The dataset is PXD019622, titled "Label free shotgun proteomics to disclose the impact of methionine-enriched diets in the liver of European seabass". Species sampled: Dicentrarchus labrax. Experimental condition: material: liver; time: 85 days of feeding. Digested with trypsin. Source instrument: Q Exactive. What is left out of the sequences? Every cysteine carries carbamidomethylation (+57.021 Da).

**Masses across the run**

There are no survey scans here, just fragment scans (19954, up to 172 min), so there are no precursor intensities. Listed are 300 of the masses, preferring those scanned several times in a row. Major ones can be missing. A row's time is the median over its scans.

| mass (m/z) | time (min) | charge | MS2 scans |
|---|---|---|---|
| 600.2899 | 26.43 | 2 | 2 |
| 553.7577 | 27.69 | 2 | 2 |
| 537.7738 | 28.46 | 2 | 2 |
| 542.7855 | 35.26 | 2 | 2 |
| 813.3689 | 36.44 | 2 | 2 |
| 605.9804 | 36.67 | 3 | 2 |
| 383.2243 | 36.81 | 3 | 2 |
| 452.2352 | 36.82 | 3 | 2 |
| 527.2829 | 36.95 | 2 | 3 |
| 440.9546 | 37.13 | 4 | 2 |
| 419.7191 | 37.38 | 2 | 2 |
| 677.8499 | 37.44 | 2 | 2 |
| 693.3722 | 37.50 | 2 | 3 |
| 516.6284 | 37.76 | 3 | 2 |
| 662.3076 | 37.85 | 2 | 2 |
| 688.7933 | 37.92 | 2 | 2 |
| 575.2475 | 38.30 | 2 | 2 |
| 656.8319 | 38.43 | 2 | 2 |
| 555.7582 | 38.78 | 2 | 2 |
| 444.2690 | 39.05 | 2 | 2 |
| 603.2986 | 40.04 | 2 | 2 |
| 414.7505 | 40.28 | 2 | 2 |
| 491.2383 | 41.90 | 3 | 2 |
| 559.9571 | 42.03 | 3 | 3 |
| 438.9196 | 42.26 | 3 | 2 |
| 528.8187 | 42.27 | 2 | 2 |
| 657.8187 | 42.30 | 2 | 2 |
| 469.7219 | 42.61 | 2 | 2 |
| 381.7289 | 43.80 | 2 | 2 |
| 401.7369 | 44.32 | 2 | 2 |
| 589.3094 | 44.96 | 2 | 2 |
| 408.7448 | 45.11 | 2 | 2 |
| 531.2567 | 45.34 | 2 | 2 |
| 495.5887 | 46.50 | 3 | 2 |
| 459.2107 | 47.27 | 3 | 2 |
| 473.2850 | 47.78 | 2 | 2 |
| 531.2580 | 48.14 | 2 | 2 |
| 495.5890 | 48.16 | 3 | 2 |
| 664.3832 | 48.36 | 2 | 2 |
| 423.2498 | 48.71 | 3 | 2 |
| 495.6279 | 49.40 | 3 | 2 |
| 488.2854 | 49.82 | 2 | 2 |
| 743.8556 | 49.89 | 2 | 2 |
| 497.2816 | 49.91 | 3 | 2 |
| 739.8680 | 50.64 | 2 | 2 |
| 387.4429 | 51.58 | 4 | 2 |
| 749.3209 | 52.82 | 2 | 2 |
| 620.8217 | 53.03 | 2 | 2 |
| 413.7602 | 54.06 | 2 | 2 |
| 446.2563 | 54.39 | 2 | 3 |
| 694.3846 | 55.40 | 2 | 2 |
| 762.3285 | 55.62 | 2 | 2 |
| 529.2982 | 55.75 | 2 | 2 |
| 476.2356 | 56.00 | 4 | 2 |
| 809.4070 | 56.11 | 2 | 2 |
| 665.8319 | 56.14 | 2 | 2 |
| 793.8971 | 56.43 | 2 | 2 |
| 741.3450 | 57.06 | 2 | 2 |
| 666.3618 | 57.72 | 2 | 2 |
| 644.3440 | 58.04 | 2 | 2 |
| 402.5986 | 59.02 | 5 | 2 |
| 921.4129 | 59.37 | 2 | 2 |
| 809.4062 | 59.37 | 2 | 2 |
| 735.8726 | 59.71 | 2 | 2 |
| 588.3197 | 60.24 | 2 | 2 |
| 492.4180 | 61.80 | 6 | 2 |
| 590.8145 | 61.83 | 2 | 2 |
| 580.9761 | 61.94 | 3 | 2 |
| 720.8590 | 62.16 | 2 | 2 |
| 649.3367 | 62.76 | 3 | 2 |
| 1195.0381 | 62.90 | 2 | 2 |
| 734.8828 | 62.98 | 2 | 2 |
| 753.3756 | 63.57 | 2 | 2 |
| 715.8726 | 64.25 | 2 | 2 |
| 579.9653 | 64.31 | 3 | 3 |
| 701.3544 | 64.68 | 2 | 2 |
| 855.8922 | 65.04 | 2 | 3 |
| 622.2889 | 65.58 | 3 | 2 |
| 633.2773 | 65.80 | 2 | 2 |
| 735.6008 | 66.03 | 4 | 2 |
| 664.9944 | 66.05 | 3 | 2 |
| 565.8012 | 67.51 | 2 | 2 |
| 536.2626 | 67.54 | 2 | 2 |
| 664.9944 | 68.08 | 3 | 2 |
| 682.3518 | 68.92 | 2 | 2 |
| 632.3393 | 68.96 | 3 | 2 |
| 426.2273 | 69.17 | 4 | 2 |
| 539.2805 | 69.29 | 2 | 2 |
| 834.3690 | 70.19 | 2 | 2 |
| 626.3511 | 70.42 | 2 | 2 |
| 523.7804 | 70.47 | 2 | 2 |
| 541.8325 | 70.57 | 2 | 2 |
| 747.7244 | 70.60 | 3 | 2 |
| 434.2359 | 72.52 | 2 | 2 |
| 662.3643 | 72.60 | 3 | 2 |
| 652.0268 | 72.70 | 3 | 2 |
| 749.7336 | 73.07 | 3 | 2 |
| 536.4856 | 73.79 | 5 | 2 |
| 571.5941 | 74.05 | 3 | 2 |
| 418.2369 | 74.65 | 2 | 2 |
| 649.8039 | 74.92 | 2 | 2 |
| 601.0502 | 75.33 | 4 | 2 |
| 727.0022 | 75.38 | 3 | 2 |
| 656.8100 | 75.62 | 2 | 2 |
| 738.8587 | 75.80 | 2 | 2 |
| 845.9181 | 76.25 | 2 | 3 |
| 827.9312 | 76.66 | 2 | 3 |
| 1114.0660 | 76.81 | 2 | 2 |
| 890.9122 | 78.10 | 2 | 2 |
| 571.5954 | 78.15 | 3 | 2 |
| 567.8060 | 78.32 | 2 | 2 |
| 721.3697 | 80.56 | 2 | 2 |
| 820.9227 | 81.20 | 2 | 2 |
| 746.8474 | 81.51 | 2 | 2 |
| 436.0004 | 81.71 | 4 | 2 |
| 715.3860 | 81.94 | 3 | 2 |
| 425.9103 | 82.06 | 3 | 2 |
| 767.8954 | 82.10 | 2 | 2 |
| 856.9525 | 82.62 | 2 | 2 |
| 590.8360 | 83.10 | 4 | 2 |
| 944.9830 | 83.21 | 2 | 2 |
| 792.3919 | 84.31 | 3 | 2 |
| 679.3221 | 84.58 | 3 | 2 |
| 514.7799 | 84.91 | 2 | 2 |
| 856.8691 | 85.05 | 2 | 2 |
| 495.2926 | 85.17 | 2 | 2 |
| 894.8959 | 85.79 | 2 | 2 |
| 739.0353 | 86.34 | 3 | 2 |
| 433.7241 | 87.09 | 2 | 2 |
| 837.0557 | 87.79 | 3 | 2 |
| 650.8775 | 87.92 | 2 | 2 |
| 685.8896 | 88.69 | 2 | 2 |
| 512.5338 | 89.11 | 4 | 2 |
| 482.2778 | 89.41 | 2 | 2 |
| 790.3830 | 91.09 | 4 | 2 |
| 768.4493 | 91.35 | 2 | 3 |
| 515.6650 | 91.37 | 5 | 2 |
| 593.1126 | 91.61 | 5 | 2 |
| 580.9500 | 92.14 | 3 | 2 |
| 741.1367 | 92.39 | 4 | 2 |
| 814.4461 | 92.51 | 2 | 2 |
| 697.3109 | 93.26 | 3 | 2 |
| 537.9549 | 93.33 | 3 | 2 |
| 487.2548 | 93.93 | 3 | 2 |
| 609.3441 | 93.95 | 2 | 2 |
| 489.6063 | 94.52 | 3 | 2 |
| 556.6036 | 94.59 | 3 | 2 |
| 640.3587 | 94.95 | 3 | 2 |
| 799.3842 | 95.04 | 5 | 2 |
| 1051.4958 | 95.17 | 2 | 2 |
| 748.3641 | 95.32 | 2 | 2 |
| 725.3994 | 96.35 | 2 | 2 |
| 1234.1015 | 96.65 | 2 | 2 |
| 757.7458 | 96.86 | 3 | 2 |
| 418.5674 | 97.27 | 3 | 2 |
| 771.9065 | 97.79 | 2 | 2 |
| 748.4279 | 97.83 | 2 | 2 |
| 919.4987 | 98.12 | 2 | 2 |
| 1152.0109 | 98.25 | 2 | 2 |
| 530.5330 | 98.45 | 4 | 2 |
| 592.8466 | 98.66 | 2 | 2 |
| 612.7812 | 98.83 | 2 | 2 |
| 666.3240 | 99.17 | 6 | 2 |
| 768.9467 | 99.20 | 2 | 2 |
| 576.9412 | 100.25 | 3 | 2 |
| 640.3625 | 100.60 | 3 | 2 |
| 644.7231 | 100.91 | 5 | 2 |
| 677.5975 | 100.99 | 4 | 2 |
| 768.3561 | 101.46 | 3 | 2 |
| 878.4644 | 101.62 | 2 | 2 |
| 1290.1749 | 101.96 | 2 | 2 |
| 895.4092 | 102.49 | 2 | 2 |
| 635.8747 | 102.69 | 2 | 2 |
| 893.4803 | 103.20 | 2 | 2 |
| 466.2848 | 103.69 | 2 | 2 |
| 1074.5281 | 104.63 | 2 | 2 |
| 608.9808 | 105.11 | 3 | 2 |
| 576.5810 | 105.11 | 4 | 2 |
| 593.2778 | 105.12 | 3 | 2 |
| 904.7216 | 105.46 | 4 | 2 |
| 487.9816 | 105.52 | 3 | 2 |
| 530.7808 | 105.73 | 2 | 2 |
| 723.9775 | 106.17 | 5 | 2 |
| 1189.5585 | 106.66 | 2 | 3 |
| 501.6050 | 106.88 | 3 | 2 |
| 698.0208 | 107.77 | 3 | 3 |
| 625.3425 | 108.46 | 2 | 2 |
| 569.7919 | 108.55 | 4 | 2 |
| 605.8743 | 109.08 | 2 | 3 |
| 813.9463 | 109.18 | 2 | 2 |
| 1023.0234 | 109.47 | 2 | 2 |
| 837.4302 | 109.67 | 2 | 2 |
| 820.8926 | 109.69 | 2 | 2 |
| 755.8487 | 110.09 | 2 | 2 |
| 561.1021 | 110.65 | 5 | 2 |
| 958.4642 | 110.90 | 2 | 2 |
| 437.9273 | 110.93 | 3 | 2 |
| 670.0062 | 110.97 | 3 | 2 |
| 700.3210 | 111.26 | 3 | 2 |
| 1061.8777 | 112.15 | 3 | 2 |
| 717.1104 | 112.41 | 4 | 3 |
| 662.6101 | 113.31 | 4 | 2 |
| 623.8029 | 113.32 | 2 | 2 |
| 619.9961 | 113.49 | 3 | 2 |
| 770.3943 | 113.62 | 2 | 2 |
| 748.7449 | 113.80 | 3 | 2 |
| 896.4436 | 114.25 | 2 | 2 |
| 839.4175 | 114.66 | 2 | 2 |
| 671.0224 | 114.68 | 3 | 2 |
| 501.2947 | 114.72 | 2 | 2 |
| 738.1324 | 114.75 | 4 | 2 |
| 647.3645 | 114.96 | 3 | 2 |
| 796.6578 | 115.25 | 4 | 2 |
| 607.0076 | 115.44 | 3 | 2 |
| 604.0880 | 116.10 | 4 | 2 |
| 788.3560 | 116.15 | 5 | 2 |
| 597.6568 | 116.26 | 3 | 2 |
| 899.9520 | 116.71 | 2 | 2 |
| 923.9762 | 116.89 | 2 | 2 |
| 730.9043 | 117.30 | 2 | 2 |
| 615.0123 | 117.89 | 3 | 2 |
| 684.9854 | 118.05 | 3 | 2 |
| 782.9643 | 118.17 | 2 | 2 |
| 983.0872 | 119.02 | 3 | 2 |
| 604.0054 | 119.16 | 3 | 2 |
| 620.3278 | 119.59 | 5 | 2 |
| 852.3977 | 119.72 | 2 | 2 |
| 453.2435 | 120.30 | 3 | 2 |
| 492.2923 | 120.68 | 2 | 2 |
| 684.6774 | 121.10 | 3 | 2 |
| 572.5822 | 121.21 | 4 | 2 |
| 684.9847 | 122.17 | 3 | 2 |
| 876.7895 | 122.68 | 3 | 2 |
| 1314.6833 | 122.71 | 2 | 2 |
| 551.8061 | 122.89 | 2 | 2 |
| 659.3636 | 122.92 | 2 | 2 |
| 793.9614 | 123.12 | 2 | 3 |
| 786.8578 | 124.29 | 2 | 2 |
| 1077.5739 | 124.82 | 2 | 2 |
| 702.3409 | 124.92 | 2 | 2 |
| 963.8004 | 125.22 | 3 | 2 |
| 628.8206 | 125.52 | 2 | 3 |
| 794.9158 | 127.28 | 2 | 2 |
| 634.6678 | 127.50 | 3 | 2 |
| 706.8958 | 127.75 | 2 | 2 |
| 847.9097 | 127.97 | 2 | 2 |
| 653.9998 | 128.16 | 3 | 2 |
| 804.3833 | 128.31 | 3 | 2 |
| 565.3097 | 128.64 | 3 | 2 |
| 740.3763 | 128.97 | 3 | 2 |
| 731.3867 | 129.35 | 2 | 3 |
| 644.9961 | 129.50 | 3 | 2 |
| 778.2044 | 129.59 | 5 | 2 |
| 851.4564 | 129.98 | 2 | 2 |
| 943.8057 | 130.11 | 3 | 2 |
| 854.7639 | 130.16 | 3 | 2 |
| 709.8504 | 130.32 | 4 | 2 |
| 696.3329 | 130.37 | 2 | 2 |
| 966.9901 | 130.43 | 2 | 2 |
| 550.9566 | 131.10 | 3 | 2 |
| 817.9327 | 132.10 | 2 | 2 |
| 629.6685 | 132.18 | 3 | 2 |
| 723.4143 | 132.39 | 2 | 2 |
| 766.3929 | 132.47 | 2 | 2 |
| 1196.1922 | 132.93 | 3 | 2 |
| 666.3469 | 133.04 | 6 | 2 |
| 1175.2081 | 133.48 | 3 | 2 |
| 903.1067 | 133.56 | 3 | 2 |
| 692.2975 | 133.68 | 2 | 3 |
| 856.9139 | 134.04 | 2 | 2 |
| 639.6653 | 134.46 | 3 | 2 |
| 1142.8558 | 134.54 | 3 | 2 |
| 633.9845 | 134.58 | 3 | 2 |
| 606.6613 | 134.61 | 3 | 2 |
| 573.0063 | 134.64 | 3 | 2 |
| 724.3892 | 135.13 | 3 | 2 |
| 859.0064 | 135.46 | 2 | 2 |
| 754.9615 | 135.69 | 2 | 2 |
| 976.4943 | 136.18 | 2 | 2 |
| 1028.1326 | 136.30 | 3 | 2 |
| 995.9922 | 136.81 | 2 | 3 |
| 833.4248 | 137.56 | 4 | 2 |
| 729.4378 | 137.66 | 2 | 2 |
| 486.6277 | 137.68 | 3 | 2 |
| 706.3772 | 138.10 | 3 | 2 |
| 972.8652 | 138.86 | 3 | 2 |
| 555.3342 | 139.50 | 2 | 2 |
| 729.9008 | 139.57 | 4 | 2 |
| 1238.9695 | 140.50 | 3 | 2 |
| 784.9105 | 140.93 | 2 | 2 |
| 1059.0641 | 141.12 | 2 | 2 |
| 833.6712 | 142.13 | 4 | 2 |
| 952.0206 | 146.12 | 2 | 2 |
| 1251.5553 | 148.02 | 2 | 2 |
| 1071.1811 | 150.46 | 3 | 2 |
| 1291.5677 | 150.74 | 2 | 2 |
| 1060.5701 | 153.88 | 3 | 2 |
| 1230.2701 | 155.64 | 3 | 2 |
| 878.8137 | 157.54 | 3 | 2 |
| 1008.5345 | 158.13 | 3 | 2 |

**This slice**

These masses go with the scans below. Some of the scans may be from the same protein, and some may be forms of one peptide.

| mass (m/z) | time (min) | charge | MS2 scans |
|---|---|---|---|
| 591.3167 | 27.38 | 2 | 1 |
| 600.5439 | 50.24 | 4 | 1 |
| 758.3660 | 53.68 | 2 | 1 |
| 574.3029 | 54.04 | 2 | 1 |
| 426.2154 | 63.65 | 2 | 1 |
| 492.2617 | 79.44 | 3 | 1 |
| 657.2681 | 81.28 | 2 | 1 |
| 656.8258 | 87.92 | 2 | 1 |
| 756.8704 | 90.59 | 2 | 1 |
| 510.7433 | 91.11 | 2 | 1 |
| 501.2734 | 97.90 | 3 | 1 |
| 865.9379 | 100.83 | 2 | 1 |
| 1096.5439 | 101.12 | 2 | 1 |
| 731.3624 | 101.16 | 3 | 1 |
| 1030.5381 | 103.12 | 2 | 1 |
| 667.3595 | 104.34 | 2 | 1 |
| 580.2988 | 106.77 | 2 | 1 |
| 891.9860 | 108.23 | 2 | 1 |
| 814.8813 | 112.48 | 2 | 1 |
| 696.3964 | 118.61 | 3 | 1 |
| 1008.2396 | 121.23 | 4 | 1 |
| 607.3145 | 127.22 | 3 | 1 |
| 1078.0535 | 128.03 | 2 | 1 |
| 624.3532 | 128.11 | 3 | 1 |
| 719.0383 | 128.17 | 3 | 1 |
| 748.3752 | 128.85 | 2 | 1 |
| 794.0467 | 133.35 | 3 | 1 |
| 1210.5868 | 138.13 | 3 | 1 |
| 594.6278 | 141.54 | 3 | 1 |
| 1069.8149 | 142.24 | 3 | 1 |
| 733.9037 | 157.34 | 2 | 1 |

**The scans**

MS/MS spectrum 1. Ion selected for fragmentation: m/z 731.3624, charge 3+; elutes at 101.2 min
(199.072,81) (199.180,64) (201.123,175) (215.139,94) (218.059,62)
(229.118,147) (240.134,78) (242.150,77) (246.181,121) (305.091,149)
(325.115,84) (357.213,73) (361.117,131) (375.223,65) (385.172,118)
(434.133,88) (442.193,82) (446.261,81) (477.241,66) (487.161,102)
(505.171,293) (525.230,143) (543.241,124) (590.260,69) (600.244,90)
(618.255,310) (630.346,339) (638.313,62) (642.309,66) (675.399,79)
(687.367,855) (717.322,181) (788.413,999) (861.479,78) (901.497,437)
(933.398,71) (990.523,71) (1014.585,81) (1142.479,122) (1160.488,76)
Potential peptides:
1) SGCEAIVDTGTSLITGPSAEVK	99%
Protein: Cathepsin D (ctsd, A0A8C4I4Q0)
Peak labels: 246.181: y2 +VK, 375.223: y3 +E, 446.261: y4 +A, 630.346: y6 +PS, 687.367: y7 +G, 788.413: y8 +T, 901.497: y9 +I, 1014.585: y10 +L, 305.091: b3 +SGC, 434.133: b4 +E, 505.171: b5 +A, 618.255: b6 +I, 717.322: b7 +V, 933.398: b9 +DT, 357.213: y3-H2O, 487.161: b5-H2O, 600.244: b6-H2O, 1160.488: b12-H2O, 590.260: a6, 201.123: SL internal, 215.139: IT internal, 218.059: GC internal, 229.118: EV internal, 361.117: CEA internal, 385.172: PSAE internal

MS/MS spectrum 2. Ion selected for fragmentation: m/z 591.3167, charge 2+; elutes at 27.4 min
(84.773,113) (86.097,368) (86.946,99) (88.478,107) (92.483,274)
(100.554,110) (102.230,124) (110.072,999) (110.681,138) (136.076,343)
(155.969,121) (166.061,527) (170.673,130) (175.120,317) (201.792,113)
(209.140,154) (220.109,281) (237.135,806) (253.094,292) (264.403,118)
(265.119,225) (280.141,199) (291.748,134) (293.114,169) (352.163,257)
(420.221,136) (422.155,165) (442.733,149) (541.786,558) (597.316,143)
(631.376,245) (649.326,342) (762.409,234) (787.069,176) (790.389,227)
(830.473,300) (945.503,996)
Potential peptides:
1) VHDAQLLTER	99%
Protein: Aspartate--tRNA ligase, cytoplasmic (dars1, A0A8C4I1I2)
Peak labels: 175.120: y1 +R, 631.376: y5, 830.473: y7 +AQ, 945.503: y8 +D, 541.786: y9++ +H, 237.135: b2 +VH, 352.163: b3 +D, 209.140: a2, 253.094: HD internal, 86.097: Imm-L/I, 110.072: Imm-H

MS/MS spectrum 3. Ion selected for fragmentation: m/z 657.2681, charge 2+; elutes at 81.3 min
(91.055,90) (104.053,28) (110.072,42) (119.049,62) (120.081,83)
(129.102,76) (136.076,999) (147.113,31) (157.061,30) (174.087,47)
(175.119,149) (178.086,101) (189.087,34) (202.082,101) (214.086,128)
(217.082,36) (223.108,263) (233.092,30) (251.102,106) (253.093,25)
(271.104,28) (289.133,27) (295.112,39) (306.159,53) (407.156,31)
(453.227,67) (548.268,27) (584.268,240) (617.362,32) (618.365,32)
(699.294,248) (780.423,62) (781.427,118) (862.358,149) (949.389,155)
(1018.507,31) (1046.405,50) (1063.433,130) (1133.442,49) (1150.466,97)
Potential peptides:
1) YSNSYDMFMR	99%
Protein: Aspartate--tRNA ligase, cytoplasmic (dars1, A0A8C4I1I2)
Peak labels: 175.119: y1 +R, 306.159: y2 +M, 453.227: y3 +F, 584.268: y4 +M, 699.294: y5 +D, 862.358: y6 +Y, 949.389: y7 +S, 1063.433: y8 +N, 1150.466: y9 +S, 251.102: b2 +YS, 289.133: y2-NH3, 1046.405: y8-NH3, 1133.442: y9-NH3, 233.092: b2-H2O, 223.108: a2, 174.087: SN-CO internal, 202.082: SN internal, 104.053: Imm-M, 120.081: Imm-F, 136.076: Imm-Y

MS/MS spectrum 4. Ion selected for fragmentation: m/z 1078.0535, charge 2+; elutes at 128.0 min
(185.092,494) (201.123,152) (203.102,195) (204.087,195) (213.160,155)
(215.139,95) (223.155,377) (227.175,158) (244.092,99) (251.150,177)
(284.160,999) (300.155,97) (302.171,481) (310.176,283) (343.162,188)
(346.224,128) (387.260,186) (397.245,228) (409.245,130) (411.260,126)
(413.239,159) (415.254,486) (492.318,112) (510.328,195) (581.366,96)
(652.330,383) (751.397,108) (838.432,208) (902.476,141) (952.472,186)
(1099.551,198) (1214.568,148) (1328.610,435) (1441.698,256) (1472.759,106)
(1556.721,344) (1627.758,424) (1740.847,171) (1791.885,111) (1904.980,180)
Potential peptides:
1) HILGFDTGDATLNEAAQILR	60%
Protein: RNA transcription, translation and transport factor protein (rtraf, A0A8P4KFZ1), if the peptide is right
Peak labels: 1472.759: y14, 1791.885: y17 +GFD, 1904.980: y18 +L, 251.150: b2 +HI, 346.224: b3-H2O, 223.155: a2

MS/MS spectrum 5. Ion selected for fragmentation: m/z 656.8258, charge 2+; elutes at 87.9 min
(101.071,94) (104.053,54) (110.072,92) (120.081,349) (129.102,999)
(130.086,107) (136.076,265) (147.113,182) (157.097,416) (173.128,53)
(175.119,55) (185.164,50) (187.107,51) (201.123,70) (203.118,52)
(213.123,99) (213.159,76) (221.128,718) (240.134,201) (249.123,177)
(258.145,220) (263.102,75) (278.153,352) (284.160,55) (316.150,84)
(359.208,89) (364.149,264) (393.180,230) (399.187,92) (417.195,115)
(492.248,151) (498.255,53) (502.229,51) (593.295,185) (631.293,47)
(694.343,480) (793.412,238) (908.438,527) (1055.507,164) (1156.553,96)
Potential peptides:
1) GVTFDVTTVDMK	99%
Protein: Chloride intracellular channel protein (clic1, A0A8P4KKB7)
Peak labels: 147.113: y1 +K, 278.153: y2 +M, 393.180: y3 +D, 492.248: y4 +V, 593.295: y5 +T, 694.343: y6 +T, 793.412: y7 +V, 908.438: y8 +D, 1055.507: y9 +F, 1156.553: y10 +T, 157.097: b2 +GV, 258.145: b3 +T, 130.086: y1-NH3, 240.134: b3-H2O, 502.229: b5-H2O, 129.102: a2, 173.128: VT-CO internal, 201.123: VT internal, 221.128: TF-CO internal, 249.123: TF internal, 263.102: FD internal, 316.150: DVT internal, 364.149: TFD internal, 417.195: DVTT internal, 104.053: Imm-M, 120.081: Imm-F

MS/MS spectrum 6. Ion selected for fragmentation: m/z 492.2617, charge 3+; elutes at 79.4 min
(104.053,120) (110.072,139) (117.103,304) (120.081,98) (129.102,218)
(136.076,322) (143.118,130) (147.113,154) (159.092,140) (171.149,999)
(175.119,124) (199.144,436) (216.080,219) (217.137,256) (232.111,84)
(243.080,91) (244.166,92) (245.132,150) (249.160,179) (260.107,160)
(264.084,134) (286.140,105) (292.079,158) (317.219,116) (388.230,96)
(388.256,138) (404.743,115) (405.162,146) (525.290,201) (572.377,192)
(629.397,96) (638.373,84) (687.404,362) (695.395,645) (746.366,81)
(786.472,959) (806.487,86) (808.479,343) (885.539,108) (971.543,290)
Potential peptides:
1) VCMLYLGLHNVR	99%
Protein: Aspartate--tRNA ligase, cytoplasmic (dars1, A0A8C4I1I2)
Peak labels: 175.119: y1 +R, 388.230: y3 +NV, 525.290: y4 +H, 638.373: y5 +L, 695.395: y6 +G, 808.479: y7 +L, 404.743: y7++, 971.543: y8 +Y, 260.107: b2 +VC, 232.111: a2, 405.162: CML internal, 104.053: Imm-M, 110.072: Imm-H, 136.076: Imm-Y
Likely co-fragmented peptide: VVVDALAGLK [z=2] - 147.113: y1, 199.144: b2, 317.219: y3, 388.256: y4, 572.377: y6, 687.404: y7, 786.472: y8, 885.539: y9

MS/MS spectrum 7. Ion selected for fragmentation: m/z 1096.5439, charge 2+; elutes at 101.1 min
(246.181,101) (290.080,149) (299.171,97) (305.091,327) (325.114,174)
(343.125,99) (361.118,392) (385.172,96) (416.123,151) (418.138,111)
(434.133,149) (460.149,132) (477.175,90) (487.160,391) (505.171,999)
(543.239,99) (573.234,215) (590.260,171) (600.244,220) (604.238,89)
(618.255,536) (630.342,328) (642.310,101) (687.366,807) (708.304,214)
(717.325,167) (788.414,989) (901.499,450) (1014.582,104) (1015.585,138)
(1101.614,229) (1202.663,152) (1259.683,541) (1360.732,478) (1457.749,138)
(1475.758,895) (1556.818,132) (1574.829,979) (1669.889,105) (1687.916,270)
Same neutral mass as scan 1, at another charge and at about the same time. Shared peaks include scan 1's b6, b7, y2, y6, y7, y8, y9 and y10.
Potential peptides:
1) SGCEAIVDTGTSLITGPSAEVK	99%
Protein: Cathepsin D (ctsd, A0A8C4I4Q0)
Peak labels: 246.181: y2 +VK, 630.342: y6, 687.366: y7 +G, 788.414: y8 +T, 901.499: y9 +I, 1014.582: y10 +L, 1101.614: y11 +S, 1202.663: y12 +T, 1259.683: y13 +G, 1360.732: y14 +T, 1475.758: y15 +D, 1574.829: y16 +V, 1687.916: y17 +I, 305.091: b3 +SGC, 434.133: b4 +E, 505.171: b5 +A, 618.255: b6 +I, 717.325: b7 +V, 1457.749: y15-H2O, 1556.818: y16-H2O, 1669.889: y17-H2O, 416.123: b4-H2O, 487.160: b5-H2O, 600.244: b6-H2O, 477.175: a5, 590.260: a6, 290.080: CE internal, 361.118: CEA internal, 385.172: PSAE internal, 418.138: GCEA internal

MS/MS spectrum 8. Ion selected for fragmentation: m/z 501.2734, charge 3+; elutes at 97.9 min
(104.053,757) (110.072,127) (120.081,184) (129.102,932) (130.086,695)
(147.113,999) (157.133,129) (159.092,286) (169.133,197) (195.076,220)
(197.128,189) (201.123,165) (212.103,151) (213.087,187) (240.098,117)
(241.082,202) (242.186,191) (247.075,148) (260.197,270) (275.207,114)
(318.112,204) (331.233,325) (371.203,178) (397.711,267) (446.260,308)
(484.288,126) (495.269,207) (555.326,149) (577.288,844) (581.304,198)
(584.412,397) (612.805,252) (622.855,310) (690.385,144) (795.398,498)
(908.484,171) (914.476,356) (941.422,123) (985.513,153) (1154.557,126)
Potential peptides:
1) QEALRVDLMDALK	99%
Protein: F-actin-capping protein subunit beta (capzb, A0A8C4EBM5)
Peak labels: 147.113: y1 +K, 260.197: y2 +L, 331.233: y3 +A, 446.260: y4 +D, 690.385: y6 +LM, 622.855: y11++, 129.102: y1-H2O, 130.086: y1-NH3, 242.186: y2-H2O, 240.098: b2-H2O, 241.082: b2-NH3, 581.304: b5-NH3, 795.398: b7-NH3, 397.711: b7-H2O++, 908.484: b8-NH3, 1154.557: b10-NH3, 577.288: b10-H2O++, 612.805: b11-H2O++, 495.269: p-H2O+++, 247.075: MD internal, 318.112: MDA internal, 371.203: RVD internal, 484.288: LRVD internal, 104.053: Imm-M

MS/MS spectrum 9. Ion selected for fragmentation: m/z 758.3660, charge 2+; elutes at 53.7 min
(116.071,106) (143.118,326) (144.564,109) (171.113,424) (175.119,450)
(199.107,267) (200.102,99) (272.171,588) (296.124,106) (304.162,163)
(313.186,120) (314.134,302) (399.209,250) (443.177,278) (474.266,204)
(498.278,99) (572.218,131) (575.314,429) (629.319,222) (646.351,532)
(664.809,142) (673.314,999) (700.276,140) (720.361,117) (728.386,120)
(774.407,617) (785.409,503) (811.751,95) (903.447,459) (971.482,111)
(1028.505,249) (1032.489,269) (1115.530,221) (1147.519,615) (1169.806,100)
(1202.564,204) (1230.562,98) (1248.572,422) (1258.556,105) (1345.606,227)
Potential peptides:
1) GIPTDEEQATGLER	99%
Protein: Cytochrome c oxidase subunit 5B, mitochondrial (LOC127376010, A0A8P4GI33)
Peak labels: 175.119: y1 +R, 304.162: y2 +E, 474.266: y4 +GL, 575.314: y5 +T, 646.351: y6 +A, 774.407: y7 +Q, 903.447: y8 +E, 1032.489: y9 +E, 1147.519: y10 +D, 1248.572: y11 +T, 1345.606: y12 +P, 673.314: y12++, 171.113: b2 +GI, 629.319: y6-NH3, 1230.562: y11-H2O, 664.809: y12-NH3++, 143.118: a2, 199.107: PT internal, 200.102: QA internal, 296.124: PTD-H2O internal, 314.134: PTD internal, 443.177: PTDE internal, 572.218: PTDEE internal, 700.276: PTDEEQ internal
Likely co-fragmented peptide: LAQSSGWGVMVSHR [z=2] - 313.186: b3, 399.209: y3, 498.278: y4, 728.386: y6, 785.409: y7, 971.482: y8, 1028.505: y9, 1202.564: y11

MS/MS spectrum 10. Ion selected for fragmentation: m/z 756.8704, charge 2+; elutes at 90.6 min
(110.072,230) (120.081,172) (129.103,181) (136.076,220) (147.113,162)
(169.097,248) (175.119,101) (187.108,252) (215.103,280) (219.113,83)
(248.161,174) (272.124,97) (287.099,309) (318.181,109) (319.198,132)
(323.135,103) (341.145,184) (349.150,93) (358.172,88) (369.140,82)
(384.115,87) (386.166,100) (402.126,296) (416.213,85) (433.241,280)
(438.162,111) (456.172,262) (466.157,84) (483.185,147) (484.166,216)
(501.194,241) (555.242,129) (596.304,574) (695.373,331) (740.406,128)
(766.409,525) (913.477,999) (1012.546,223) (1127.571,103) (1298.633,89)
Potential peptides: no peptide assigned

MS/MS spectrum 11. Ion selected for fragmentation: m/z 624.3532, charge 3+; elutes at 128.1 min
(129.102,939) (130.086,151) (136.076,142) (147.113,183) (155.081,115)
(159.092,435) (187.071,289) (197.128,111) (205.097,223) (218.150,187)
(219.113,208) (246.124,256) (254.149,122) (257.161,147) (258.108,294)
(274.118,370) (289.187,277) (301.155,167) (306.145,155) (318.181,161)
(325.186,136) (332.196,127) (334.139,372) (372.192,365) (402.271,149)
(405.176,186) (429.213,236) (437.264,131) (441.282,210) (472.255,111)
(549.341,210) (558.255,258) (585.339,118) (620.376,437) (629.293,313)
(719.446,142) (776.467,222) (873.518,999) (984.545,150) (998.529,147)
Potential peptides:
1) [Gln->pyro-Glu]-QLFGEAIKQPGVAFIAAK	99%
Protein: Cathepsin D (ctsd, A0A8C4I4Q0)
Peak labels: 147.113: y1 +K, 218.150: y2 +A, 289.187: y3 +A, 402.271: y4 +I, 549.341: y5 +F, 620.376: y6 +A, 719.446: y7 +V, 776.467: y8 +G, 873.518: y9 +P, 437.264: y9++, 372.192: b3 +[Gln->pyro-Glu]-QLF, 429.213: b4 +G, 558.255: b5 +E, 629.293: b6 +A, 998.529: b9 +IKQ, 129.102: y1-H2O, 130.086: y1-NH3, 984.545: y10-NH3, 197.128: a2, 155.081: PG internal, 187.071: GE internal, 205.097: FG internal, 219.113: AF internal, 254.149: PGV internal, 257.161: KQ internal, 258.108: GEA internal, 318.181: LFG internal, 325.186: PGVA internal, 332.196: AFI internal, 334.139: FGE internal, 405.176: FGEA internal, 441.282: AIKQ internal, 472.255: PGVAF internal, 585.339: PGVAFI internal

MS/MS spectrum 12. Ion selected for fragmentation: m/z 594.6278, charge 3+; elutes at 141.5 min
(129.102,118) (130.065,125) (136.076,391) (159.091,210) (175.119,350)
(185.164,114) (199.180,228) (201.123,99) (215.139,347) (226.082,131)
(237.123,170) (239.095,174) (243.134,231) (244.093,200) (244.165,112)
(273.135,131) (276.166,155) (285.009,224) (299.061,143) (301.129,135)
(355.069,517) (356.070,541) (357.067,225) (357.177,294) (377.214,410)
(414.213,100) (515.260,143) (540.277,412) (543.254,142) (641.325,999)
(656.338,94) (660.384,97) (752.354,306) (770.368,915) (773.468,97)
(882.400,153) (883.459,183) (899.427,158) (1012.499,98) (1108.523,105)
Potential peptides:
1) LENWLNELETYTTR	99%
Protein: a variant or close relative of small monomeric GTPase (RAB18, E6ZI64)
Peak labels: 175.119: y1 +R, 276.166: y2 +T, 377.214: y3 +T, 540.277: y4 +Y, 641.325: y5 +T, 770.368: y6 +E, 883.459: y7 +L, 243.134: b2 +LE, 357.177: b3 +N, 543.254: b4 +W, 656.338: b5 +L, 899.427: b7 +NE, 752.354: y6-H2O, 1108.523: y9-H2O, 882.400: b7-NH3, 215.139: a2, 515.260: a4, 226.082: EN-H2O internal, 244.093: EN internal, 273.135: NW-CO internal, 301.129: NW internal, 414.213: NWL internal, 136.076: Imm-Y, 159.091: Imm-W

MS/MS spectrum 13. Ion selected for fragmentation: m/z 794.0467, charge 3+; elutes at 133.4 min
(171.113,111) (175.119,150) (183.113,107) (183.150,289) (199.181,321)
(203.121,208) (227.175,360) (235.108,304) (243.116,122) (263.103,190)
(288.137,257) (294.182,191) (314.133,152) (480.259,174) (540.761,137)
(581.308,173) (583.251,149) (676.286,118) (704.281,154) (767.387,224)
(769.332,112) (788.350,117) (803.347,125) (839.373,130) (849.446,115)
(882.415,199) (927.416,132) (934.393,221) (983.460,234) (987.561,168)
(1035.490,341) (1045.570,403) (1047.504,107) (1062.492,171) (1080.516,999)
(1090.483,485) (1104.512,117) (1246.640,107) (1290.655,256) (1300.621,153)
Potential peptides:
1) GVMVCVSHGYPLPTDWTWFK	99%
Protein: Basigin (A0A8C4FE14)
Peak labels: 294.182: y2 +FK, 480.259: y3 +W, 581.308: y4 +T, 767.387: y5 +W, 882.415: y6 +D, 983.460: y7 +T, 1080.516: y8 +P, 540.761: y8++, 1290.655: y10 +PL, 288.137: b3 +GVM, 927.416: b9, 1090.483: b10 +Y, 1300.621: b12 +PL, 1062.492: a10, 314.133: PTD internal

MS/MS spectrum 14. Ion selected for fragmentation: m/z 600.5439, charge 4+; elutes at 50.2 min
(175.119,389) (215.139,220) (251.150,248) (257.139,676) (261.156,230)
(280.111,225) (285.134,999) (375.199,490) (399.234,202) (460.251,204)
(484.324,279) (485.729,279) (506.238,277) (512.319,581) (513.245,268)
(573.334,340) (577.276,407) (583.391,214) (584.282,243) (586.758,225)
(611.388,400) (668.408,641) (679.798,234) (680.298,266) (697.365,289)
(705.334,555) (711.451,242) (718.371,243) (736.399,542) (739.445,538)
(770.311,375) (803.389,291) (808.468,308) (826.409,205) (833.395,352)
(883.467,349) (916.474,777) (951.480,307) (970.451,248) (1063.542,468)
Potential peptides:
1) LREIVGASTNWSDHQQAMAER	99%
Protein: HotDog ACOT-type domain-containing protein (acot9.1, A0A8C4EBN3)
Peak labels: 175.119: y1 +R, 375.199: y3 +AE, 506.238: y4 +M, 577.276: y5 +A, 705.334: y6 +Q, 833.395: y7 +Q, 970.451: y8 +H, 485.729: y8++, 586.758: y10++ +SD, 679.798: y11++ +W, 399.234: b3 +LRE, 512.319: b4 +I, 611.388: b5 +V, 668.408: b6 +G, 739.445: b7 +A, 808.468: b8-H2O, 484.324: a4, 583.391: a5, 711.451: a7, 680.298: y11++ isotope

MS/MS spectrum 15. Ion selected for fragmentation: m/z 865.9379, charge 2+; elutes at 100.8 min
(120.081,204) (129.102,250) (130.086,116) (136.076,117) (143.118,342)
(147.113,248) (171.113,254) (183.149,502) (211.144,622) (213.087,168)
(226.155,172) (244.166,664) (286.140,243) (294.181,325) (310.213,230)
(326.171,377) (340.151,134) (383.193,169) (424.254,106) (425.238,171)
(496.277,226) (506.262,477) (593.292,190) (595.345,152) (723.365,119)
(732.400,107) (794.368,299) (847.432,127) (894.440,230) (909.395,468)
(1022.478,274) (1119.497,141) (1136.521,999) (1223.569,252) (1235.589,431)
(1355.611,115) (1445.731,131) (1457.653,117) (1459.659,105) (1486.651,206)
Potential peptides:
1) AVDPLVNLDSNSPDFK	99%
Protein: RNA transcription, translation and transport factor protein (rtraf, A0A8P4KFZ1)
Peak labels: 147.113: y1 +K, 294.181: y2 +F, 506.262: y4 +PD, 593.292: y5 +S, 794.368: y7 +SN, 909.395: y8 +D, 1022.478: y9 +L, 1136.521: y10 +N, 1235.589: y11 +V, 1445.731: y13 +PL, 723.365: y13++, 171.113: b2 +AV, 286.140: b3 +D, 383.193: b4 +P, 496.277: b5 +L, 595.345: b6 +V, 129.102: y1-H2O, 130.086: y1-NH3, 1119.497: y10-NH3, 143.118: a2, 183.149: PL-CO internal, 211.144: PL internal, 213.087: DP internal, 310.213: PLV internal, 326.171: DPL internal, 424.254: PLVN internal, 425.238: VDPL internal, 120.081: Imm-F

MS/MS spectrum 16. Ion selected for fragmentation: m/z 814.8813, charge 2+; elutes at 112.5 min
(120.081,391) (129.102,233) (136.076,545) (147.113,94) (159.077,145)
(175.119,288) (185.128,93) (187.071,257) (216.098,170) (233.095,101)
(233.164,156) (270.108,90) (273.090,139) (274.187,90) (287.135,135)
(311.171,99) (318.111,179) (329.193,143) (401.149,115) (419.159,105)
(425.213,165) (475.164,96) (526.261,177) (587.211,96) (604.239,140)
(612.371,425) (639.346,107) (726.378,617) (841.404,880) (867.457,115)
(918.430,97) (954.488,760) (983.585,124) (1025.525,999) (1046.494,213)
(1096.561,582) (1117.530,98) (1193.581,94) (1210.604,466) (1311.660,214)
Potential peptides:
1) DAMTNAAIDSLTSYR	99%
Protein: SEC24 homolog A, COPII coat complex component (sec24a, A0A8C4GNT7)
Peak labels: 175.119: y1 +R, 425.213: y3 +SY, 526.261: y4 +T, 639.346: y5 +L, 726.378: y6 +S, 841.404: y7 +D, 954.488: y8 +I, 1025.525: y9 +A, 1096.561: y10 +A, 1210.604: y11 +N, 1311.660: y12 +T, 187.071: b2 +DA, 318.111: b3 +M, 419.159: b4 +T, 604.239: b6 +NA, 1193.581: y11-NH3, 401.149: b4-H2O, 587.211: b6-NH3, 159.077: a2, 185.128: AI internal, 216.098: TN internal, 233.095: MT internal, 287.135: TNA internal, 136.076: Imm-Y

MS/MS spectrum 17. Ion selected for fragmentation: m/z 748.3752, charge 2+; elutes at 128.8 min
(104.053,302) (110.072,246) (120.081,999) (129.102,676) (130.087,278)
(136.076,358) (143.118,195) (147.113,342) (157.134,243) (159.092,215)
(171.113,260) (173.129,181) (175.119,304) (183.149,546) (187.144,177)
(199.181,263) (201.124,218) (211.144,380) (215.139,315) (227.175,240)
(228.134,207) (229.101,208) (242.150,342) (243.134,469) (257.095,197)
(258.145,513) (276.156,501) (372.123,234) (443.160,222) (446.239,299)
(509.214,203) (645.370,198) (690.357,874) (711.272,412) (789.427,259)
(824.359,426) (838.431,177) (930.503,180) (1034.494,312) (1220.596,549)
Potential peptides:
1) [Gln->pyro-Glu]-QRELFTSLFDEK	60%
Protein: Tryptophan 2,3-dioxygenase (TDO2, A0A8C4NWU7), if the peptide is right
Peak labels: 147.113: y1 +K, 276.156: y2 +E, 1220.596: b10, 129.102: y1-H2O, 130.087: y1-NH3, 258.145: y2-H2O, 120.081: Imm-F

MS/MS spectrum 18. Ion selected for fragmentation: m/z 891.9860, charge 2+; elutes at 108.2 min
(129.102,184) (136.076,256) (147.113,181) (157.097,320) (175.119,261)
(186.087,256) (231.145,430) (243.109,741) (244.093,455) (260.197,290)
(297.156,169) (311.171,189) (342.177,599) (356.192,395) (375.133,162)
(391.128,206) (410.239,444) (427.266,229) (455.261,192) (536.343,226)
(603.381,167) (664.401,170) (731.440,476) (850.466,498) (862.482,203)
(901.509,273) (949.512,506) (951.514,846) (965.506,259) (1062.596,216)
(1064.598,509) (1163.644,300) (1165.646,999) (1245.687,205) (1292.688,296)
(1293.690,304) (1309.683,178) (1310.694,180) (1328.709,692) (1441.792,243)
Potential peptides:
1) VGGQLYTLTGEQYILK	99%
Protein: Cathepsin D (ctsd, A0A8C4I4Q0)
Peak labels: 147.113: y1 +K, 260.197: y2 +L, 536.343: y4 +YI, 664.401: y5 +Q, 850.466: y7 +GE, 951.514: y8 +T, 1064.598: y9 +L, 1165.646: y10 +T, 1328.709: y11 +Y, 1441.792: y12 +L, 157.097: b2 +VG, 342.177: b4 +GQ, 455.261: b5 +L, 1310.694: y11-H2O, 129.102: a2, 427.266: a5, 186.087: GQ internal, 243.109: GGQ internal, 356.192: GGQL internal, 136.076: Imm-Y

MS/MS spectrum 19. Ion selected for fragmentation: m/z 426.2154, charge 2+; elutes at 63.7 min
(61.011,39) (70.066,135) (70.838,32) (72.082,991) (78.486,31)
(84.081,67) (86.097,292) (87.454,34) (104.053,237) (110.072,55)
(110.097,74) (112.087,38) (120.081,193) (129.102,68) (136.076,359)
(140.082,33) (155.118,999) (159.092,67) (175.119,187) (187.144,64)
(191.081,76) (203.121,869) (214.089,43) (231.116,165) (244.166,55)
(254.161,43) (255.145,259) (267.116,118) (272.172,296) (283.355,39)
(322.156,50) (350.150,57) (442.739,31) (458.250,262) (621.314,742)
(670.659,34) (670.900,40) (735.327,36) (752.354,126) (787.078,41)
Potential peptides:
1) MVGFGANR	40%
Protein: Protein GOLM2 (golm2, A0A8P4GDV5), if the peptide is right
Peak labels: 175.119: y1 +R, 621.314: y6, 231.116: b2 +MV, 203.121: a2, 72.082: Imm-V, 104.053: Imm-M, 112.087: Imm-R-NH3, 120.081: Imm-F

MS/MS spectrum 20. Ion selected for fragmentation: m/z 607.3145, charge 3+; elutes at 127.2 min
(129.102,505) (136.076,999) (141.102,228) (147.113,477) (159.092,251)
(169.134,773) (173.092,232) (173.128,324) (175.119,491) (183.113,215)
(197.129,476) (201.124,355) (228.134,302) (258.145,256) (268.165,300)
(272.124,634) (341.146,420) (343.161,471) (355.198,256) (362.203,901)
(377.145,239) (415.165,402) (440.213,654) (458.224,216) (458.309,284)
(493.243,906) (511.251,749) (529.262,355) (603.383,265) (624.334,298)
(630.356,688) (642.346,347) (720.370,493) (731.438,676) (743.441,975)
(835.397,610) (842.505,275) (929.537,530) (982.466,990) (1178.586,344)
Potential peptides:
1) ISVDGVAPVFDNIMSQK	99%
Protein: Cathepsin D (ctsd, A0A8C4I4Q0)
Peak labels: 147.113: y1 +K, 362.203: y3 +SQ, 493.243: y4 +M, 720.370: y6 +NI, 835.397: y7 +D, 982.466: y8 +F, 1178.586: y10 +PV, 201.124: b2 +IS, 642.346: b7, 129.102: y1-H2O, 258.145: y2-NH3, 173.092: y3-NH3++, 183.113: b2-H2O, 624.334: b7-H2O, 173.128: a2, 228.134: GVA internal, 268.165: VAP internal, 272.124: VDG internal, 343.161: DNI internal, 377.145: FDN internal
Likely co-fragmented peptide: ATLSVLGDILGR [z=2] - 175.119: y1, 458.309: y4, 630.356: y6, 743.441: y7, 842.505: y8, 929.537: y9

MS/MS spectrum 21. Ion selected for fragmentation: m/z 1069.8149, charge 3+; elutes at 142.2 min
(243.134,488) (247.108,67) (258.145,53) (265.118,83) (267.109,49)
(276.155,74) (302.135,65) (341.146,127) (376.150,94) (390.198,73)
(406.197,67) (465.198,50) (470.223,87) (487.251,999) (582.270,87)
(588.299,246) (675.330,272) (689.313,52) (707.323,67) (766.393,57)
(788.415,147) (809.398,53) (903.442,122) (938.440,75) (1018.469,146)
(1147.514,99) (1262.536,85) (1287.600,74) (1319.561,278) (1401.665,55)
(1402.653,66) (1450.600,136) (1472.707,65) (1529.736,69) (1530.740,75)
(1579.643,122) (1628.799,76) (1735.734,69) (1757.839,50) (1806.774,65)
Potential peptides:
1) LEYTEALAMLHEAGVEMGDEDDLSTPNEK	99%
Protein: Aspartate--tRNA ligase, cytoplasmic (dars1, A0A8C4I1I2)
Peak labels: 276.155: y2 +EK, 390.198: y3 +N, 487.251: y4 +P, 588.299: y5 +T, 675.330: y6 +S, 788.415: y7 +L, 903.442: y8 +D, 1018.469: y9 +D, 1147.514: y10 +E, 1262.536: y11 +D, 1319.561: y12 +G, 1450.600: y13 +M, 1579.643: y14 +E, 1735.734: y16 +GV, 1806.774: y17 +A, 243.134: b2 +LE, 406.197: b3 +Y, 707.323: b6 +TEA, 1401.665: b12, 1472.707: b13 +A, 1529.736: b14 +G, 1628.799: b15 +V, 1757.839: b16 +E, 258.145: y2-H2O, 470.223: y4-NH3, 689.313: b6-H2O, 247.108: YT-H2O internal, 265.118: YT internal, 267.109: HE internal, 302.135: TEA internal, 341.146: PNE internal, 465.198: YTEA internal, 1530.740: b14 isotope

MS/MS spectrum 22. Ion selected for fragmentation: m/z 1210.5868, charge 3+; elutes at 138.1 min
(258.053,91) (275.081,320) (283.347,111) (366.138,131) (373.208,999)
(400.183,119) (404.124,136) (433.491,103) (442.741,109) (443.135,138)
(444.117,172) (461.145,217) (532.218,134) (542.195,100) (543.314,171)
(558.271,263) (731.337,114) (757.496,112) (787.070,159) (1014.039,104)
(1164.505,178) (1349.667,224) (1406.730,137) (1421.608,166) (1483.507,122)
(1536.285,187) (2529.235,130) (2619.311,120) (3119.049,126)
Potential peptides:
1) CNEGVFLLTTSPRPVVVEPLEQFDDEDGLPEK	60%
Protein: Splicing factor proline/glutamine-rich (sfpq, A0A8P4KGM0), if the peptide is right
Peak labels: 373.208: y3 +PEK, 543.314: y5 +GL, 1164.505: y10, 1421.608: y12 +EQ, 275.081: b2 +CN, 404.124: b3 +E, 461.145: b4 +G, 258.053: b2-NH3, 443.135: b4-H2O, 444.117: b4-NH3, 400.183: NEGV internal

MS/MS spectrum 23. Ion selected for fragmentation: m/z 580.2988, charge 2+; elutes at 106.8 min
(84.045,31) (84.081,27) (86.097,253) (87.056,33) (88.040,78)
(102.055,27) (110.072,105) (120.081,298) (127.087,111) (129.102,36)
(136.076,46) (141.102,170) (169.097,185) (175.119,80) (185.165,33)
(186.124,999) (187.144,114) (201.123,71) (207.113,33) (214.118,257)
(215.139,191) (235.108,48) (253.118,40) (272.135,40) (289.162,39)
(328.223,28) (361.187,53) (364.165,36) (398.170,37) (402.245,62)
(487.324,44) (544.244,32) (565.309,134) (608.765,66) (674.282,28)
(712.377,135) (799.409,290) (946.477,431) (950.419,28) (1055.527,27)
Potential peptides:
1) NVFSFYLNR	99%
Protein: Cathepsin D (ctsd, A0A8C4I4Q0)
Peak labels: 175.119: y1 +R, 289.162: y2 +N, 402.245: y3 +L, 565.309: y4 +Y, 712.377: y5 +F, 799.409: y6 +S, 946.477: y7 +F, 214.118: b2 +NV, 361.187: b3 +F, 272.135: y2-NH3, 87.056: a1, 186.124: a2, 207.113: FS-CO internal, 235.108: FS internal, 398.170: SFY internal, 86.097: Imm-L/I, 120.081: Imm-F, 136.076: Imm-Y

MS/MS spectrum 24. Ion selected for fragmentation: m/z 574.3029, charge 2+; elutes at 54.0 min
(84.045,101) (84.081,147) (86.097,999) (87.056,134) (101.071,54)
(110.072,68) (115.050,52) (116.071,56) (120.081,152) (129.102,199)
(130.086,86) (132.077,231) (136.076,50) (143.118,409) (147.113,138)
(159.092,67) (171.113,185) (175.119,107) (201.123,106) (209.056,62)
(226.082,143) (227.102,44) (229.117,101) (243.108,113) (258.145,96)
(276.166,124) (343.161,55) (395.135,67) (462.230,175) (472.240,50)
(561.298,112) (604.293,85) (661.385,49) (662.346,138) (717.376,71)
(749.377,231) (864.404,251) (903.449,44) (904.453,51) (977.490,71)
Potential peptides:
1) GIIDSTVGETR	99%
Protein: Calcium-transporting ATPase (LOC127372151, A0A8C4IHK8)
Peak labels: 175.119: y1 +R, 276.166: y2 +T, 462.230: y4 +GE, 561.298: y5 +V, 662.346: y6 +T, 749.377: y7 +S, 864.404: y8 +D, 977.490: y9 +I, 171.113: b2 +GI, 143.118: a2, 201.123: TV internal, 229.117: ID internal, 258.145: TVG internal, 84.045: Imm-E-H2O, 86.097: Imm-L/I

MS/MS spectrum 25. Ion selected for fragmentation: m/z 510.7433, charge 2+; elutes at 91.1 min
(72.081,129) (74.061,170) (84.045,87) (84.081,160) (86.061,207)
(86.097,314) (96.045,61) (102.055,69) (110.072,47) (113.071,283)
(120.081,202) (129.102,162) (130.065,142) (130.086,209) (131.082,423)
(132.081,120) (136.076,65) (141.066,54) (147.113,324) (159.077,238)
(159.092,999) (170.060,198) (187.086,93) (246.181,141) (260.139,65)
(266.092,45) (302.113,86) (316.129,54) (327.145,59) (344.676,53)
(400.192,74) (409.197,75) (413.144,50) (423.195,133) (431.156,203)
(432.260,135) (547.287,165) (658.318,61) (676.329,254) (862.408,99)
Potential peptides:
1) GTWEDWVK	99%
Protein: Xanthine dehydrogenase/oxidase (A0A8C4EW54)
Peak labels: 147.113: y1 +K, 246.181: y2 +V, 432.260: y3 +W, 547.287: y4 +D, 676.329: y5 +E, 862.408: y6 +W, 159.077: b2 +GT, 129.102: y1-H2O, 130.086: y1-NH3, 658.318: y5-H2O, 423.195: y6-NH3++, 141.066: b2-H2O, 327.145: b3-H2O, 131.082: a2, 302.113: DW internal, 316.129: WE internal, 413.144: WED-H2O internal, 431.156: WED internal, 72.081: Imm-V, 74.061: Imm-T, 84.045: Imm-E-H2O, 84.081: Imm-K-NH3, 102.055: Imm-E, 159.092: Imm-W

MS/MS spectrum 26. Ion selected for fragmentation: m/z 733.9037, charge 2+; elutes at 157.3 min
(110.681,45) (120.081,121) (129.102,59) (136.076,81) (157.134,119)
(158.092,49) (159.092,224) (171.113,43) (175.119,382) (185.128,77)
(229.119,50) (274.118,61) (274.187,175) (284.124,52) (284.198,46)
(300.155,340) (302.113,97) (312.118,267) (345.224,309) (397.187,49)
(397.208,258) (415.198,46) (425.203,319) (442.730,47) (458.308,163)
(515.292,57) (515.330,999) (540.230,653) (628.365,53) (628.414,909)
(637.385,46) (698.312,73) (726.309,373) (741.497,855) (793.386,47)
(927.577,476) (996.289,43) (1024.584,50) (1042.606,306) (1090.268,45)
Potential peptides:
1) [Gln->pyro-Glu]-QEALDWLLGLAVR	99%
Protein: RNA transcription, translation and transport factor protein (rtraf, A0A8P4KFZ1)
Peak labels: 175.119: y1 +R, 274.187: y2 +V, 345.224: y3 +A, 458.308: y4 +L, 515.330: y5 +G, 628.414: y6 +L, 741.497: y7 +L, 927.577: y8 +W, 1042.606: y9 +D, 312.118: b3 +[Gln->pyro-Glu]-QEA, 425.203: b4 +L, 540.230: b5 +D, 726.309: b6 +W, 158.092: y1-NH3, 1024.584: y9-H2O, 284.124: a3, 397.208: a4, 698.312: a6, 157.134: AL-CO internal, 171.113: LG internal, 185.128: AL internal, 229.119: LD internal, 274.118: DW-CO internal, 284.198: LLG internal, 300.155: ALD internal, 302.113: DW internal, 415.198: LDW internal, 159.092: Imm-W

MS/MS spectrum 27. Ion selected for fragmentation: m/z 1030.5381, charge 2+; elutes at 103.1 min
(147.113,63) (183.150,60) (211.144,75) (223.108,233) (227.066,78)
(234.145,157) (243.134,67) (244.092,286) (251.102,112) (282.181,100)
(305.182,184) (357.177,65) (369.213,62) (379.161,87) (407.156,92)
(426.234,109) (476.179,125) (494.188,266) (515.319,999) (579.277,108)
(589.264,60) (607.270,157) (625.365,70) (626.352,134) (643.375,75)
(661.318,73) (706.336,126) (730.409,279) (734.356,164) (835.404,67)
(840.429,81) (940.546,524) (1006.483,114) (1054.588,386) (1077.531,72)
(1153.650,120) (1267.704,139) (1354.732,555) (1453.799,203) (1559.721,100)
Potential peptides:
1) SYQDLVSNVNPISQPLASK	99%
Protein: H/ACA ribonucleoprotein complex subunit 2 (nhp2, A0A8P4KGH6)
Peak labels: 147.113: y1 +K, 234.145: y2 +S, 305.182: y3 +A, 515.319: y5 +PL, 643.375: y6 +Q, 730.409: y7 +S, 940.546: y9 +PI, 1054.588: y10 +N, 1153.650: y11 +V, 1267.704: y12 +N, 1354.732: y13 +S, 1453.799: y14 +V, 251.102: b2 +SY, 379.161: b3 +Q, 494.188: b4 +D, 607.270: b5 +L, 706.336: b6 +V, 1006.483: b9 +SNV, 625.365: y6-H2O, 626.352: y6-NH3, 476.179: b4-H2O, 589.264: b5-H2O, 223.108: a2, 579.277: a5, 183.150: PI-CO internal, 211.144: PI internal, 244.092: QD internal, 282.181: PLA internal, 357.177: QDL internal, 369.213: PLAS internal, 407.156: YQD internal, 426.234: PISQ internal

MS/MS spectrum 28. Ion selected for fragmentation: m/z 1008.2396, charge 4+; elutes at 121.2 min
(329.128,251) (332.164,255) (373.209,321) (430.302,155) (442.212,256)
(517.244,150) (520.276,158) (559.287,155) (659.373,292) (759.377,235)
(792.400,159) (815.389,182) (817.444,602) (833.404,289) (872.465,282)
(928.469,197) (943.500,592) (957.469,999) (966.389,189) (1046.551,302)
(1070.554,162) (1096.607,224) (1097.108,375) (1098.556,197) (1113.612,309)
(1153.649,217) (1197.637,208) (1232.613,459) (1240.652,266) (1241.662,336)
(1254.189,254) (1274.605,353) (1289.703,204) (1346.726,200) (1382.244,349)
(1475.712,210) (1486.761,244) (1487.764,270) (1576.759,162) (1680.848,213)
Potential peptides:
1) VLPACLPEKDYTVPSETECYVTGWGETQGTGGDGLLK selected as M+2	90%
Protein: Plasminogen (plg, A0A8C4EPU0)
Peak labels: 430.302: y4, 659.373: y7 +GGD, 817.444: y9 +GT, 1046.551: y11 +TQ, 1232.613: y13 +GE, 1475.712: y15 +GW, 1576.759: y16 +T, 1486.761: b13, 928.469: y10-NH3, 329.128: PAC internal, 442.212: LPAC internal, 1487.764: b13 isotope

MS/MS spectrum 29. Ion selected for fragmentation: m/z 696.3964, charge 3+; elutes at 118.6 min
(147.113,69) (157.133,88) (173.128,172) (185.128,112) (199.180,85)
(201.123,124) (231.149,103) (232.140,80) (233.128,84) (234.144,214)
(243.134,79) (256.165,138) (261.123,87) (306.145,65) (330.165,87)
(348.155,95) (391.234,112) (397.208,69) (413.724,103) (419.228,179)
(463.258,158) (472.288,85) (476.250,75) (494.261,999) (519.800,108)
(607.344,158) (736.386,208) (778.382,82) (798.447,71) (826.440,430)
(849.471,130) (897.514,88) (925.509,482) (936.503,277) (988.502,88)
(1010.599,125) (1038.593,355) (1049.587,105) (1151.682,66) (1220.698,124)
Potential peptides:
1) TTLRPQEVLLSIEIPYSK	99%
Protein: Xanthine dehydrogenase/oxidase (A0A8C4EW54)
Peak labels: 147.113: y1 +K, 234.144: y2 +S, 397.208: y3 +Y, 494.261: y4 +P, 607.344: y5 +I, 736.386: y6 +E, 849.471: y7 +I, 936.503: y8 +S, 1049.587: y9 +L, 472.288: b4, 826.440: b7 +PQE, 413.724: b7++, 925.509: b8 +V, 463.258: b8++, 1038.593: b9 +L, 519.800: b9++, 1151.682: b10 +L, 476.250: y4-H2O, 1220.698: b11-H2O, 798.447: a7, 897.514: a8, 1010.599: a9, 173.128: LS-CO internal, 201.123: LS internal, 233.128: PY-CO internal, 243.134: IE internal, 261.123: PY internal, 330.165: SIE internal, 348.155: PYS internal

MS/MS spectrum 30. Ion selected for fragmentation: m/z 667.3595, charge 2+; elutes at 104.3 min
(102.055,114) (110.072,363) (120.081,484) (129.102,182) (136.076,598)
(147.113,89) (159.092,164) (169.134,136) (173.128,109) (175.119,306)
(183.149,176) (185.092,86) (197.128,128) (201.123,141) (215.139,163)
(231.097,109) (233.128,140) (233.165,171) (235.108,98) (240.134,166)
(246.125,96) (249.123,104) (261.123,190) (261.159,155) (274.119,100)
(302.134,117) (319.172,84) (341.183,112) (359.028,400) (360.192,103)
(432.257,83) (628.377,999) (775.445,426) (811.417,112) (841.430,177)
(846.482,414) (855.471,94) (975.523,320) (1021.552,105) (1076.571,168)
Potential peptides:
1) GSLTEAFPVLSGR	99%
Protein: Tripeptidyl-peptidase 2 (tpp2, A0A8C4GJ14)
Peak labels: 175.119: y1 +R, 319.172: y3 +SG, 432.257: y4 +L, 628.377: y6 +PV, 775.445: y7 +F, 846.482: y8 +A, 975.523: y9 +E, 1076.571: y10 +T, 240.134: b3-H2O, 341.183: b4-H2O, 169.134: PV-CO internal, 173.128: SL-CO internal, 197.128: PV internal, 201.123: SL internal, 215.139: LT internal, 231.097: TE internal, 302.134: TEA internal, 102.055: Imm-E, 120.081: Imm-F

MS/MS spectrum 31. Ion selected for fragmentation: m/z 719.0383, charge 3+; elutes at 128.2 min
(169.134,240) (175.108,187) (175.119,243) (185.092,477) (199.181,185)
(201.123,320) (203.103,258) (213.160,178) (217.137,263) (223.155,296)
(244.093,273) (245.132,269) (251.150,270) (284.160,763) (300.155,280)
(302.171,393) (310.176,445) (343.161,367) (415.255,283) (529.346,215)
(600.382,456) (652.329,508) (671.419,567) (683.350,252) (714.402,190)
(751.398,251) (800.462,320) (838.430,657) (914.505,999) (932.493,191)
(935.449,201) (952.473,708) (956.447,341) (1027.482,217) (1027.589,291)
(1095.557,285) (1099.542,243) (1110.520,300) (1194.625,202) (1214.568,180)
Potential peptides:
1) HILGFDTGDATLNEAAQILR	90%
Protein: RNA transcription, translation and transport factor protein (rtraf, A0A8P4KFZ1)
Peak labels: 175.119: y1 +R, 529.346: y4 +QIL, 600.382: y5 +A, 671.419: y6 +A, 800.462: y7 +E, 914.505: y8 +N, 1027.589: y9 +L, 251.150: b2 +HI, 683.350: b6, 956.447: b9 +TGD, 1027.482: b10 +A, 1110.520: b11-H2O, 223.155: a2, 244.093: GDA internal

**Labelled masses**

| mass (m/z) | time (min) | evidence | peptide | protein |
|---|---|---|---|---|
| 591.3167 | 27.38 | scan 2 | VHDAQLLTER | dars1 |
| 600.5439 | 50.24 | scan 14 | LREIVGASTNWSDHQQAMAER | acot9.1 |
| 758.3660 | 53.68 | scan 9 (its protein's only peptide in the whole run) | GIPTDEEQATGLER | Cytochrome c oxidase subunit 5B, mitochondrial (A0A8P4GI33) (rests on one peptide) |
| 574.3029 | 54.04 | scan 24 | GIIDSTVGETR | Calcium-transporting ATPase (A0A8C4IHK8) |
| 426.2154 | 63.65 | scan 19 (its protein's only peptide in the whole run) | MVGFGANR (only a guess) | golm2, if the peptide is right (rests on one peptide) |
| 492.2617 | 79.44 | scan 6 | VCMLYLGLHNVR | dars1 |
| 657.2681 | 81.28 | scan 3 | YSNSYDMFMR | dars1 |
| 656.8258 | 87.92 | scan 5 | GVTFDVTTVDMK | clic1 |
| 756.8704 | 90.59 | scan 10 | unknown | - |
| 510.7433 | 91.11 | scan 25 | GTWEDWVK | Xanthine dehydrogenase/oxidase (A0A8C4EW54) |
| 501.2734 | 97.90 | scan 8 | QEALRVDLMDALK | capzb |
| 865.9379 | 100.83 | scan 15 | AVDPLVNLDSNSPDFK | rtraf |
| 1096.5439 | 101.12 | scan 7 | SGCEAIVDTGTSLITGPSAEVK | ctsd |
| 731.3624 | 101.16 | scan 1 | SGCEAIVDTGTSLITGPSAEVK | ctsd |
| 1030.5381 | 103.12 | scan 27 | SYQDLVSNVNPISQPLASK | nhp2 |
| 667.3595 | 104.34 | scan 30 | GSLTEAFPVLSGR | tpp2 |
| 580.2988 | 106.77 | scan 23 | NVFSFYLNR | ctsd |
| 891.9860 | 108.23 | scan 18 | VGGQLYTLTGEQYILK | ctsd |
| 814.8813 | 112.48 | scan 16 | DAMTNAAIDSLTSYR | sec24a |
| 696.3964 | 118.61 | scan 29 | TTLRPQEVLLSIEIPYSK | Xanthine dehydrogenase/oxidase (A0A8C4EW54) |
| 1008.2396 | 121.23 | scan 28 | VLPACLPEKDYTVPSETECYVTGWGETQGTGGDGLLK selected as M+2 | plg |
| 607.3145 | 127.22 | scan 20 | ISVDGVAPVFDNIMSQK | ctsd |
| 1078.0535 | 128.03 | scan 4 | HILGFDTGDATLNEAAQILR (uncertain) | rtraf, if the peptide is right |
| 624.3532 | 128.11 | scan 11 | [Gln->pyro-Glu]-QLFGEAIKQPGVAFIAAK | ctsd |
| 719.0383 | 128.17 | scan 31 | HILGFDTGDATLNEAAQILR | rtraf |
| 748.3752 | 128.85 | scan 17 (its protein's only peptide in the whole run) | [Gln->pyro-Glu]-QRELFTSLFDEK (uncertain) | TDO2, if the peptide is right (rests on one peptide) |
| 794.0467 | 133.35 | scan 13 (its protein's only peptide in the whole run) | GVMVCVSHGYPLPTDWTWFK | Basigin (A0A8C4FE14) (rests on one peptide) |
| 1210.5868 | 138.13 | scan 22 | CNEGVFLLTTSPRPVVVEPLEQFDDEDGLPEK (uncertain) | sfpq, if the peptide is right |
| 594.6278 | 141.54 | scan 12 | LENWLNELETYTTR | a variant or close relative of RAB18 |
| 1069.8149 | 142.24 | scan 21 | LEYTEALAMLHEAGVEMGDEDDLSTPNEK | dars1 |
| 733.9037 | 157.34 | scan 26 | [Gln->pyro-Glu]-QEALDWLLGLAVR | rtraf |

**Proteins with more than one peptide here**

- Scans 1, 7, 11, 18, 20 and 23: 5 peptides of Cathepsin D (ctsd, A0A8C4I4Q0). These scans cover residues 166-183, 195-211, 216-224, 277-298 and 331-346 of its 399 residues.
- Scans 2, 3, 6 and 21: 4 peptides of Aspartate--tRNA ligase, cytoplasmic (dars1, A0A8C4I1I2). These scans cover residues 376-404, 442-451, 462-471 and 506-517 of its 531 residues.
- Scans 15, 26 and 31: 3 peptides of RNA transcription, translation and transport factor protein (rtraf, A0A8P4KFZ1). These scans cover residues 77-89, 114-129 and 184-203 of its 242 residues. Scan 4 may belong here too.
- Scans 25 and 29: 2 peptides of Xanthine dehydrogenase/oxidase (A0A8C4EW54). These scans cover residues 380-397 and 1095-1102 of its 1313 residues.